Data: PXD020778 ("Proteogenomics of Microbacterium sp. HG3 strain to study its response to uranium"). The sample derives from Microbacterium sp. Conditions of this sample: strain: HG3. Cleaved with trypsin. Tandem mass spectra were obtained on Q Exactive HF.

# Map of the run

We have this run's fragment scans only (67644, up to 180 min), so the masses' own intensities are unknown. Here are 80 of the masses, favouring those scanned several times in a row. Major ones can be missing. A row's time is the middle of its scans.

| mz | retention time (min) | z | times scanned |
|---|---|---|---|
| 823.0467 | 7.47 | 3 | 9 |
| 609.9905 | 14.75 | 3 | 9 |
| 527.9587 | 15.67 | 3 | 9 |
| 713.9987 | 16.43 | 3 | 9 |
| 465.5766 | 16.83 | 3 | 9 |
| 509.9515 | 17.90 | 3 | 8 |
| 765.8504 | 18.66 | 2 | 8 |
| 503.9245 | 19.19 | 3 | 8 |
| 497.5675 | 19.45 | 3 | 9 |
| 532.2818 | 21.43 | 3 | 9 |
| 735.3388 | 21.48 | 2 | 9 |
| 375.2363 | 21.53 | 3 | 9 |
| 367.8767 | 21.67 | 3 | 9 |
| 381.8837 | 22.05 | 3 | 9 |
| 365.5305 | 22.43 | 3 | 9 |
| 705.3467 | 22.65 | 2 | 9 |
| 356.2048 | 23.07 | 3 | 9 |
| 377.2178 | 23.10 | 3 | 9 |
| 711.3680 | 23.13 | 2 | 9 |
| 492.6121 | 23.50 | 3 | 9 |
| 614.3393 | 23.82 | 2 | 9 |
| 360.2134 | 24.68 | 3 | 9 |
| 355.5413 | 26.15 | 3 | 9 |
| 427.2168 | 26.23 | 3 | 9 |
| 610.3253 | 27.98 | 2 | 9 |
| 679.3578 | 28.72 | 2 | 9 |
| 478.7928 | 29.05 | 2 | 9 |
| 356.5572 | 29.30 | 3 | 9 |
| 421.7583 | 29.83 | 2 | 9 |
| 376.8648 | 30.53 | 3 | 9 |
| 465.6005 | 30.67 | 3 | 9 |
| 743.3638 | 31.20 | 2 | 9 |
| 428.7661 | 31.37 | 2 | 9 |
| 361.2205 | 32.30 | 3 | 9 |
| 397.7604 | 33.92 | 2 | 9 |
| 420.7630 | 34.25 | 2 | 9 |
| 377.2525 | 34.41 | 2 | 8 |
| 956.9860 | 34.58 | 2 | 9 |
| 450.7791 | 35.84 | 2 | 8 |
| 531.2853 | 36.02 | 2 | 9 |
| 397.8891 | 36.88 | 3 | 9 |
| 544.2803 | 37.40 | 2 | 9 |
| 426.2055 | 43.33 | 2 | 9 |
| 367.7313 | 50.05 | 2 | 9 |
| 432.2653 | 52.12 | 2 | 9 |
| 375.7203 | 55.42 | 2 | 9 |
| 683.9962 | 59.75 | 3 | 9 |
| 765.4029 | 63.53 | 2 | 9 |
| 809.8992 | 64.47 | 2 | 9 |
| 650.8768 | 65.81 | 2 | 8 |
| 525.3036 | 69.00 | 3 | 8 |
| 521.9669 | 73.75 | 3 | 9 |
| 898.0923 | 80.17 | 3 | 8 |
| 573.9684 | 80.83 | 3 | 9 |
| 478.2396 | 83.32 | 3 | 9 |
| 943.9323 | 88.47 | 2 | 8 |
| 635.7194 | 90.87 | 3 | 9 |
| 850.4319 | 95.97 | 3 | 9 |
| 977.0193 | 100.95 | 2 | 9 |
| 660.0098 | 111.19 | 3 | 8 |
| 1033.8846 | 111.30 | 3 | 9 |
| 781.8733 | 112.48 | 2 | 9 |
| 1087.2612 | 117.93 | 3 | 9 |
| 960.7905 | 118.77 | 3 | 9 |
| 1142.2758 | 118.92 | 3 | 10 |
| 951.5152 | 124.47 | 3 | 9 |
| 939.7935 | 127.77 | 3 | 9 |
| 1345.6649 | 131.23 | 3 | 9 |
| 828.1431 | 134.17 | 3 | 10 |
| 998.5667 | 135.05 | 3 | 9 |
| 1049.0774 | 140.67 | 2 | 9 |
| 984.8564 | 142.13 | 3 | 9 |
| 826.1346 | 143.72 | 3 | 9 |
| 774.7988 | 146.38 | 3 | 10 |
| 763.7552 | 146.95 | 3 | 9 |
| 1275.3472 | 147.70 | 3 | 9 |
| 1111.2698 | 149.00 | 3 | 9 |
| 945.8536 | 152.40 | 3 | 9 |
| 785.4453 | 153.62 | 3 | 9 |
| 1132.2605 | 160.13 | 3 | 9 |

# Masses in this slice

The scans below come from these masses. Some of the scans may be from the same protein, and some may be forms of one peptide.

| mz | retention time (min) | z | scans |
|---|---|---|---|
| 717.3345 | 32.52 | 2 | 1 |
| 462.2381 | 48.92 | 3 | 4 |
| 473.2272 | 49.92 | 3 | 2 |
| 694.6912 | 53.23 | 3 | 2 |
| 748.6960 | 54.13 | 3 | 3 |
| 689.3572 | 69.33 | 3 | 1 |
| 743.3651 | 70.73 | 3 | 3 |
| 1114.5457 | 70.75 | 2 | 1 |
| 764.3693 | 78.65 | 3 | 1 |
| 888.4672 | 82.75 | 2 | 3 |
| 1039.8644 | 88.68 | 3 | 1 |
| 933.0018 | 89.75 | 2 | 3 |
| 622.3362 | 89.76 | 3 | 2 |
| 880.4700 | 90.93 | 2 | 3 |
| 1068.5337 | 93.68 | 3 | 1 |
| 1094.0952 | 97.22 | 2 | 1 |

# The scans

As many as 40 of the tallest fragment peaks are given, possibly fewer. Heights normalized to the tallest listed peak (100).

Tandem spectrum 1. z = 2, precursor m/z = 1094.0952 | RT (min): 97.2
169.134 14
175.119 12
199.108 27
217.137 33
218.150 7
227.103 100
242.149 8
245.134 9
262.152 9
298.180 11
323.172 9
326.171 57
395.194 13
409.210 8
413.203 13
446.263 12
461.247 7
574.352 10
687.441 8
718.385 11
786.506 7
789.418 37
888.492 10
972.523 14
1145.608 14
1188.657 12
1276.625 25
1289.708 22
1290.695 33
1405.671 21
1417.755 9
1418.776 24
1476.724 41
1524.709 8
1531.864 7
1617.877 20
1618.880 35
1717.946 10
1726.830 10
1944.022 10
Fragment ions: 218.150: y(2) +AK | 446.263: y(4) +DL | 574.352: y(5) +K | 687.441: y(6) +L | 786.506: y(7) +V | 1188.657: y(10) +SEW | 1289.708: y(11) +T | 1417.755: y(12) +Q | 1617.877: y(14) +SL | 245.134: b(2) +IM | 217.137: a(2) | 1618.880: y(14) 13C
Possible sequences:
* IMPEVSLQTSEWVLKDLAK	0.99

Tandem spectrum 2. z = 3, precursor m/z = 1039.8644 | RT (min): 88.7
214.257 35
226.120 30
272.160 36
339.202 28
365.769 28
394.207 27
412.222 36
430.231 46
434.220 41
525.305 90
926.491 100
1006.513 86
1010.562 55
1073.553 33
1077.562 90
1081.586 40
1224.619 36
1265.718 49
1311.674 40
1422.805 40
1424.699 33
Fragment ions: 434.220: y(4) | 926.491: y(8) | 1073.553: y(9) +F | 1311.674: y(11) +TH | 272.160: b(3) +SLA | 430.231: b(5) +SA | 412.222: b(5)-H2O | 525.305: b(6)-H2O | 226.120: int. PQ | 339.202: int. PQI
Possible sequences:
* SLASALVGKYPQISFEDTHFHLIEAMGR	0.60

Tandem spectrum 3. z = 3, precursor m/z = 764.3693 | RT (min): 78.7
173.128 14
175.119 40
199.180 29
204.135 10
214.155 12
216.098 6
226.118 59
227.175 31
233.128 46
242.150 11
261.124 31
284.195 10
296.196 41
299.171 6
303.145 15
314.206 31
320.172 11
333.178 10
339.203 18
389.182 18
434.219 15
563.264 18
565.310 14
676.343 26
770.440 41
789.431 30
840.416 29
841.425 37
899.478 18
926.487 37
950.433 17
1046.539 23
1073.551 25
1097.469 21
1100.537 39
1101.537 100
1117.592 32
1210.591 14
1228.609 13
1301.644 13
Fragment ions: 175.119: y(1) +R | 434.219: y(4) +AMG | 563.264: y(5) +E | 676.343: y(6) +I | 789.431: y(7) +L | 926.487: y(8) +H | 1073.551: y(9) +F | 261.124: b(2) +YP | 389.182: b(3) +Q | 233.128: a(2) | 339.203: int. PQI
Possible sequences:
* YPQISFEDTHFHLIEAMGR	0.99
Further peaks fit a co-eluting peptide: LGIQAFEPQLVEGK/2 at m/z 764.92, with 204.135: y(2) | 284.195: b(3) | 333.178: y(3) | 770.440: y(7) | 899.478: y(8) | 1117.592: y(10)

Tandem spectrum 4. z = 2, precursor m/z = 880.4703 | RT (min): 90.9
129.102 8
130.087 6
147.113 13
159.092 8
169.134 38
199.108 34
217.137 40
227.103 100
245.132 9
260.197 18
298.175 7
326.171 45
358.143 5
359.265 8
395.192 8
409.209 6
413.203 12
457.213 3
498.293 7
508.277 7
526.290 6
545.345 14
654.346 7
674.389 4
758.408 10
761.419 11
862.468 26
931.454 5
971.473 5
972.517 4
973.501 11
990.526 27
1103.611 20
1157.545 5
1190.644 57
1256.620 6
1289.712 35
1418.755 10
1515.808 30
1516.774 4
Relative to scan 1, this peptide measures about 427.25 Da lighter. The peaks in common include scan 1's b(2). Shifted by that mass: scan 1's y(6) to 260.197 (y(2) here), y(7) to 359.265 (y(3) here), y(10) to 761.419 (y(6) here), y(11) to 862.468 (y(7) here), y(12) to 990.526 (y(8) here).
Fragment ions: 147.113: y(1) +K | 260.197: y(2) +L | 359.265: y(3) +V | 545.345: y(4) +W | 674.389: y(5) +E | 761.419: y(6) +S | 862.468: y(7) +T | 990.526: y(8) +Q | 1103.611: y(9) +L | 1190.644: y(10) +S | 1289.712: y(11) +V | 1418.755: y(12) +E | 1515.808: y(13) +P | 758.408: y(13)++ | 245.132: b(2) +IM | 129.102: y(1)-H2O | 130.087: y(1)-NH3 | 972.517: y(8)-H2O | 973.501: y(8)-NH3 | 217.137: a(2) | 199.108: int. PE-CO | 227.103: int. PE | 326.171: int. PEV | 358.143: int. MPE | 413.203: int. PEVS | 457.213: int. MPEV | 526.290: int. PEVSL | 654.346: int. PEVSLQ | 159.092: immonium W
Possible sequences:
* IMPEVSLQTSEWVLK	0.99

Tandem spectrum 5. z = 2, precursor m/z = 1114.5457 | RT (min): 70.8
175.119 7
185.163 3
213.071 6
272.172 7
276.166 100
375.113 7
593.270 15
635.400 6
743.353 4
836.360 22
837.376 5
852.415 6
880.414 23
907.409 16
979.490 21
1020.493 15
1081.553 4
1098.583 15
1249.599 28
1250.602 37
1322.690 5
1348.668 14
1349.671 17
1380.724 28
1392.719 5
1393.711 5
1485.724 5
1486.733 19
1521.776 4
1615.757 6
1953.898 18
Fragment ions: 175.119: y(1) +R | 276.166: y(2) +T | 593.270: y(5) +MAD | 907.409: y(8) +AGW | 1020.493: y(9) +L | 1249.599: y(11) +TQ | 1348.668: y(12) +V | 1485.724: y(13) +H | 743.353: b(7) | 880.414: b(8) +H | 979.490: b(9) +V | 1392.719: b(13) | 185.163: a(2) | 852.415: a(8) | 1250.602: y(11) 13C | 1349.671: y(12) 13C | 1393.711: b(13) 13C
Possible sequences:
* VLGSEQEHVTQLAGWMADTR	0.90

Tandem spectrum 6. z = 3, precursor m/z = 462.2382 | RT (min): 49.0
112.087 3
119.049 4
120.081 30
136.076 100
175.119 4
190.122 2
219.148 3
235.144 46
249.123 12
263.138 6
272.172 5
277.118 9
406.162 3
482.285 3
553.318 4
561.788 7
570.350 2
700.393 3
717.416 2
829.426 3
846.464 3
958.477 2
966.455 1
Fragment ions: 175.119: y(1) +R | 272.172: y(2) +P | 570.350: y(5) +AAR | 717.416: y(6) +F | 846.464: y(7) +E | 561.788: y(9)++ +FE | 263.138: b(2) +YV | 482.285: y(4)-NH3 | 553.318: y(5)-NH3 | 700.393: y(6)-NH3 | 829.426: y(7)-NH3 | 958.477: y(8)-NH3 | 235.144: a(2) | 249.123: int. FE-CO | 277.118: int. FE | 406.162: int. FEE | 112.087: immonium R-NH3 | 120.081: immonium F | 136.076: immonium Y
Possible sequences:
* YVFEEFAARPR	0.99

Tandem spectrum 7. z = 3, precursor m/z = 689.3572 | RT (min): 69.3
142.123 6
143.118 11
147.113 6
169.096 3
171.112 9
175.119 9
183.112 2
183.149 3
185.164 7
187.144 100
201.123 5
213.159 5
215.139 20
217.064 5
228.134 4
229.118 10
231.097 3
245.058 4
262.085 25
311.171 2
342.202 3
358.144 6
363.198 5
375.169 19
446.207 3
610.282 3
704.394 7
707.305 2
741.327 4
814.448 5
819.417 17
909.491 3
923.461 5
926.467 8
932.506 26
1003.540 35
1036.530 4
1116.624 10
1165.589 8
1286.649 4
Fragment ions: 147.113: y(1) +K | 610.282: y(5) | 741.327: y(6) +M | 926.467: y(16)++ | 215.139: b(2) +TI | 187.144: a(2)
Possible sequences:
* TIEEAVAIRDKVMSNFDK	0.60
Further peaks fit a co-eluting peptide: M[+15.9949]NLALDEVLTSR/2 at m/z 689.36, with 175.119: y(1) | 262.085: b(2) | 363.198: y(3) | 375.169: b(3) | 446.207: b(4) | 704.394: y(6) | 819.417: y(7) | 932.506: y(8) | 1003.540: y(9) | 1116.624: y(10)

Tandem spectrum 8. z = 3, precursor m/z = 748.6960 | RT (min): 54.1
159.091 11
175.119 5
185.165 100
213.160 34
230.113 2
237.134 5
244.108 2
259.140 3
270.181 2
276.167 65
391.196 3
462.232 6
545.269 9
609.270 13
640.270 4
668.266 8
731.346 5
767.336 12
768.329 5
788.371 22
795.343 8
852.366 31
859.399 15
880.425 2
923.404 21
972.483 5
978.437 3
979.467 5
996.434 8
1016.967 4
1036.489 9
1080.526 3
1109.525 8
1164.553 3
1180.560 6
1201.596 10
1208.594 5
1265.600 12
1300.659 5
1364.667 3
Compared with scan 5, this peptide measures about 15.99 Da heavier. The peaks in common include scan 5's b(8), y(1) and y(2). Moved by the same mass: scan 5's y(5) to 609.270, y(8) to 923.404, y(9) to 1036.489, y(11) to 1265.600, y(12) to 1364.667.
Fragment ions: 175.119: y(1) +R | 276.167: y(2) +T | 391.196: y(3) +D | 462.232: y(4) +A | 609.270: y(5) +M[+15.9949] | 795.343: y(6) +W | 852.366: y(7) +G | 923.404: y(8) +A | 1036.489: y(9) +L | 1164.553: y(10) +Q | 1265.600: y(11) +T | 1364.667: y(12) +V | 213.160: b(2) +VL | 270.181: b(3) +G | 880.425: b(8) | 1080.526: b(10) +VT | 1208.594: b(11) +Q | 259.140: y(2)-NH3 | 545.269: y(5)-CH4SO | 731.346: y(6)-CH4SO | 788.371: y(7)-CH4SO | 1201.596: y(11)-CH4SO | 1300.659: y(12)-CH4SO | 185.165: a(2) | 230.113: int. TQ | 237.134: int. HV | 244.108: int. GW | 159.091: immonium W
Possible sequences:
* VLGSEQEHVTQLAGWM[+15.9949]ADTR	0.99

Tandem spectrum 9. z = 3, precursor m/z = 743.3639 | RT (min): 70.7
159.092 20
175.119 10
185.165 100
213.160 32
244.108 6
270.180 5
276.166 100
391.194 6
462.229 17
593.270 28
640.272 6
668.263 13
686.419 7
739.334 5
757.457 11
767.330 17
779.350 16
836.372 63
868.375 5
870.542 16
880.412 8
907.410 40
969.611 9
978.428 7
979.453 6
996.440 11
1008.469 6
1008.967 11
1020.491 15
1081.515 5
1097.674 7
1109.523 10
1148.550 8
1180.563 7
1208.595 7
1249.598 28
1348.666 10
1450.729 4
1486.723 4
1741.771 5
The same neutral mass as scan 5, at another charge and at about the same time. Recurring here: that scan's b(8), y(1), y(2), y(5), y(8), y(9), y(11) and y(12).
Fragment ions: 175.119: y(1) +R | 276.166: y(2) +T | 391.194: y(3) +D | 462.229: y(4) +A | 593.270: y(5) +M | 779.350: y(6) +W | 836.372: y(7) +G | 907.410: y(8) +A | 1020.491: y(9) +L | 1148.550: y(10) +Q | 1249.598: y(11) +T | 1348.666: y(12) +V | 1008.469: y(18)++ | 213.160: b(2) +VL | 270.180: b(3) +G | 880.412: b(8) | 1208.595: b(11) +VTQ | 185.165: a(2) | 244.108: int. GW | 159.092: immonium W | 1008.967: y(18)++ 13C
Possible sequences:
* VLGSEQEHVTQLAGWMADTR	0.99
Further peaks fit a co-eluting peptide: FGGQQVLAGEIIVR/2 at m/z 743.92, with 686.419: y(6) | 757.457: y(7) | 870.542: y(8) | 969.611: y(9) | 1097.674: y(10)

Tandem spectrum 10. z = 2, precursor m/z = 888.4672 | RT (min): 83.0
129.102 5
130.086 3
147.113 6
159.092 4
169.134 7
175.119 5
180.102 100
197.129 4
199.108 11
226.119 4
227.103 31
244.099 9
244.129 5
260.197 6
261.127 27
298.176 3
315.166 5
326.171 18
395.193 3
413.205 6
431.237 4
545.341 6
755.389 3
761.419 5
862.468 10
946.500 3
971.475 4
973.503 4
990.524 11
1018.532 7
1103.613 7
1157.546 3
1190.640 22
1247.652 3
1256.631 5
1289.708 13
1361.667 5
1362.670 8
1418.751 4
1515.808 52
Against scan 4, the neutral mass is about 15.99 Da heavier. Recurring here: scan 4's y(6), y(7), y(8), y(9), y(10), y(11), y(12) and y(13). Moved by the same mass: scan 4's b(2) to 261.127.
Fragment ions: 147.113: y(1) +K | 260.197: y(2) +L | 545.341: y(4) +WV | 761.419: y(6) +SE | 862.468: y(7) +T | 990.524: y(8) +Q | 1103.613: y(9) +L | 1190.640: y(10) +S | 1289.708: y(11) +V | 1418.751: y(12) +E | 1515.808: y(13) +P | 261.127: b(2) +IM[+15.9949] | 129.102: y(1)-H2O | 130.086: y(1)-NH3 | 973.503: y(8)-NH3 | 197.129: b(2)-CH4SO | 199.108: int. PE-CO | 227.103: int. PE | 326.171: int. PEV | 413.205: int. PEVS | 159.092: immonium W
Possible sequences:
* IM[+15.9949]PEVSLQTSEWVLK	0.99
Further peaks fit a co-eluting peptide: GSVAVDDIATTVVDAANR/2 at m/z 887.45, with 175.119: y(1) | 244.129: b(3) | 315.166: b(4) | 431.237: y(4) | 946.500: y(9)

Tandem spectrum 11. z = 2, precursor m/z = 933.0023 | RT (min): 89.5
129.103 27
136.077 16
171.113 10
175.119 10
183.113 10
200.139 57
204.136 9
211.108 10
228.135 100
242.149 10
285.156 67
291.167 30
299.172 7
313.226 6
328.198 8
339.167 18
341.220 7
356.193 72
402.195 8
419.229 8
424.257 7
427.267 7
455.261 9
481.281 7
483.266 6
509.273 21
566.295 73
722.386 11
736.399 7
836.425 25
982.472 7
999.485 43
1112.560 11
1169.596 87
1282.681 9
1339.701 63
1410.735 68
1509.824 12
Fragment ions: 204.136: y(2) +GK | 291.167: y(3) +S | 419.229: y(4) +Q | 566.295: y(5) +F | 722.386: y(7) +GV | 836.425: y(8) +N | 999.485: y(9) +Y | 1169.596: y(11) +GL | 1282.681: y(12) +L | 1339.701: y(13) +G | 1410.735: y(14) +A | 1509.824: y(15) +V | 228.135: b(2) +NL | 285.156: b(3) +G | 356.193: b(4) +A | 455.261: b(5) +V | 129.103: y(1)-H2O | 402.195: y(4)-NH3 | 982.472: y(9)-NH3 | 211.108: b(2)-NH3 | 339.167: b(4)-NH3 | 509.273: b(6)-NH3 | 736.399: b(9)-NH3 | 200.139: a(2) | 328.198: a(4) | 427.267: a(5) | 171.113: int. LG | 242.149: int. LGA | 299.172: int. GAVA | 341.220: int. LGAV | 136.077: immonium Y
Possible sequences:
* NLGAVAGLGLYNGVFQSGK	0.99

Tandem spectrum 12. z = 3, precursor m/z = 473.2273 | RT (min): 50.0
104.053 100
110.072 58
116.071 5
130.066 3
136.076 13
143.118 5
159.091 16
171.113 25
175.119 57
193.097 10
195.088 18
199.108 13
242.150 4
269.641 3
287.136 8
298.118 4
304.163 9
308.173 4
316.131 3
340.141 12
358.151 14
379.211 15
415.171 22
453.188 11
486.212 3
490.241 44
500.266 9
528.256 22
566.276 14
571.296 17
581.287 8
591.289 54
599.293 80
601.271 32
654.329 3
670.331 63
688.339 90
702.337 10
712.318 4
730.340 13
Fragment ions: 175.119: y(1) +R | 304.163: y(2) +E | 490.241: y(3) +W | 591.289: y(4) +T | 688.339: y(5) +P | 358.151: b(3) +GYH | 415.171: b(4) +G | 528.256: b(5) +L | 599.293: b(6) +A | 730.340: b(7) +M | 287.136: y(2)-NH3 | 670.331: y(5)-H2O | 340.141: b(3)-H2O | 581.287: b(6)-H2O | 712.318: b(7)-H2O | 193.097: a(2) | 571.296: a(6) | 702.337: a(7) | 143.118: int. GL-CO | 171.113: int. GL | 195.088: int. HG | 199.108: int. PT | 242.150: int. GLA | 298.118: int. WE-H2O | 308.173: int. HGL | 316.131: int. WE | 379.211: int. HGLA | 104.053: immonium M | 110.072: immonium H | 136.076: immonium Y | 159.091: immonium W
Possible sequences:
* GYHGLAMPTWER	0.99

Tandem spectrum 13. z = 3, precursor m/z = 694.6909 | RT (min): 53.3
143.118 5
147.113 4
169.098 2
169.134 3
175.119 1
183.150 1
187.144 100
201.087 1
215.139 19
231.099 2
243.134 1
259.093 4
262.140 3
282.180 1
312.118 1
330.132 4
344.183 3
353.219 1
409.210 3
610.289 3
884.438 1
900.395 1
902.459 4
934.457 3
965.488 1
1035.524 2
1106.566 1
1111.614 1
Fragment ions: 147.113: y(1) +K | 262.140: y(2) +D | 409.210: y(3) +F | 610.289: y(5) +SN | 215.139: b(2) +TI | 344.183: b(3) +E | 902.459: b(16)-NH3++ | 187.144: a(2) | 201.087: int. EA | 231.099: int. EE-CO | 243.134: int. IE | 259.093: int. EE | 312.118: int. EEA-H2O | 330.132: int. EEA
Possible sequences:
* TIEEAVAIRDKVM[+15.9949]SNFDK	0.90

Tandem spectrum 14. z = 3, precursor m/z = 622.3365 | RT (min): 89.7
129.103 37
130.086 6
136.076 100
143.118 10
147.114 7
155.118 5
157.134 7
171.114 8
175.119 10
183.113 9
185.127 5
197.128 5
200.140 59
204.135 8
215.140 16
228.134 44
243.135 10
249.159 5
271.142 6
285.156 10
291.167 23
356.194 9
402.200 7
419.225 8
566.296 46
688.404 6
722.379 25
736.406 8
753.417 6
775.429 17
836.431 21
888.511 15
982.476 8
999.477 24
Same neutral mass as scan 11, at another charge and at about the same time. Shared peaks include scan 11's b(4), y(2), y(3), y(4), y(5), y(7), y(8) and y(9).
Fragment ions: 147.114: y(1) +K | 204.135: y(2) +G | 291.167: y(3) +S | 419.225: y(4) +Q | 566.296: y(5) +F | 722.379: y(7) +GV | 836.431: y(8) +N | 999.477: y(9) +Y | 228.134: b(2) +NL | 285.156: b(3) +G | 356.194: b(4) +A | 753.417: b(9) | 129.103: y(1)-H2O | 130.086: y(1)-NH3 | 402.200: y(4)-NH3 | 982.476: y(9)-NH3 | 736.406: b(9)-NH3 | 200.140: a(2) | 143.118: int. LG-CO | 171.114: int. LG | 271.142: int. NGV | 136.076: immonium Y
Possible sequences:
* NLGAVAGLGLYNGVFQSGK	0.99

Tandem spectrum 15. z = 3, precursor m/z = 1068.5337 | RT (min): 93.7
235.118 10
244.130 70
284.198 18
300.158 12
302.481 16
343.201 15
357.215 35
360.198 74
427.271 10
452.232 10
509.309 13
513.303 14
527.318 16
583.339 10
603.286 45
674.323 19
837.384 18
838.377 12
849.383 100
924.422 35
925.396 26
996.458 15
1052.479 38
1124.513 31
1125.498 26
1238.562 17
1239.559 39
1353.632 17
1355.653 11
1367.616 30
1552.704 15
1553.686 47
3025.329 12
Fragment ions: 360.198: y(3) +GQR | 603.286: y(6) +GAD | 674.323: y(7) +A | 837.384: y(8) +Y | 924.422: y(9) +S | 1052.479: y(10) +Q | 1353.632: y(13) +STL | 244.130: b(3) +TAA | 357.215: b(4) +I | 527.318: b(6) +VA | 849.383: y(16)-NH3++ | 509.309: b(6)-H2O | 1355.653: b(28)-NH3++ | 235.118: int. PH | 284.198: int. AIV | 343.201: int. TLQ
Possible sequences:
* TAAIVAVAGGVPHEVDFDVSTLQSYAGADGQR picked at isotope +2	0.90

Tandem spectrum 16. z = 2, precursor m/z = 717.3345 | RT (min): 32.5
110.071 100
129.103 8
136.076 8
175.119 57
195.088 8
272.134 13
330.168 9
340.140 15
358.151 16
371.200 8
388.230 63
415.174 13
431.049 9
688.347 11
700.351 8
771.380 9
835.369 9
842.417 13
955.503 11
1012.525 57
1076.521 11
Compared with scan 12, this peptide measures about 15.99 Da heavier. Recurring here: scan 12's b(3), b(4), y(1) and y(5).
Fragment ions: 175.119: y(1) +R | 688.347: y(5) | 835.369: y(6) +M[+15.9949] | 1076.521: y(9) +GLA | 358.151: b(3) +GYH | 415.174: b(4) +G | 771.380: y(6)-CH4SO | 842.417: y(7)-CH4SO | 955.503: y(8)-CH4SO | 1012.525: y(9)-CH4SO | 340.140: b(3)-H2O | 195.088: int. HG | 110.071: immonium H | 136.076: immonium Y
Possible sequences:
* GYHGLAM[+15.9949]PTWER	0.90

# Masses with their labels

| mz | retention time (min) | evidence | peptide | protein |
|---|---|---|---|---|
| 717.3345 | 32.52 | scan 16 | GYHGLAM[+15.9949]PTWER | FAD-dependent oxidoreductase (A0AAJ5VEQ5) |
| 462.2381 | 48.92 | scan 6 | YVFEEFAARPR | FAD-dependent oxidoreductase (A0AAJ5VEQ5) |
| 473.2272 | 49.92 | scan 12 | GYHGLAMPTWER | FAD-dependent oxidoreductase (A0AAJ5VEQ5) |
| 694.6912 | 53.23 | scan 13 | TIEEAVAIRDKVM[+15.9949]SNFDK | FAD-dependent oxidoreductase (A0AAJ5VEQ5) |
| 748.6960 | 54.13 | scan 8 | VLGSEQEHVTQLAGWM[+15.9949]ADTR | - |
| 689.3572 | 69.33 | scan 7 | TIEEAVAIRDKVMSNFDK (uncertain) | FAD-dependent oxidoreductase (A0AAJ5VEQ5), if the peptide is right |
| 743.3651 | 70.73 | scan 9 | VLGSEQEHVTQLAGWMADTR | - |
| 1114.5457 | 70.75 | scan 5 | VLGSEQEHVTQLAGWMADTR | - |
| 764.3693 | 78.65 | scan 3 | YPQISFEDTHFHLIEAMGR | FAD-dependent oxidoreductase (A0AAJ5VEQ5) |
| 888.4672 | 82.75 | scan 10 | IM[+15.9949]PEVSLQTSEWVLK | FAD-dependent oxidoreductase (A0AAJ5VEQ5) |
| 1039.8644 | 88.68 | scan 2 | SLASALVGKYPQISFEDTHFHLIEAMGR (uncertain) | FAD-dependent oxidoreductase (A0AAJ5VEQ5), if the peptide is right |
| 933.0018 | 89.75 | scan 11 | NLGAVAGLGLYNGVFQSGK | FAD-dependent oxidoreductase (A0AAJ5VEQ5) |
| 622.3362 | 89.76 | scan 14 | NLGAVAGLGLYNGVFQSGK | FAD-dependent oxidoreductase (A0AAJ5VEQ5) |
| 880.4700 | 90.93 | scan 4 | IMPEVSLQTSEWVLK | FAD-dependent oxidoreductase (A0AAJ5VEQ5) |
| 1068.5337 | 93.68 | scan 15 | TAAIVAVAGGVPHEVDFDVSTLQSYAGADGQR picked at isotope +2 | - |
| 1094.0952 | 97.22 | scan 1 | IMPEVSLQTSEWVLKDLAK | FAD-dependent oxidoreductase (A0AAJ5VEQ5) |

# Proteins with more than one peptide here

- Scans 1, 3, 4, 6, 10, 11, 12, 13, 14 and 16: 7 peptides of FAD-dependent oxidoreductase (PWF71_11420, A0AAJ5VEQ5, Microbacterium maritypicum). These scans cover residues 129-146, 189-226, 357-375, 389-400 and 429-439 of its 506 residues. Scans 2 and 7 may belong here too.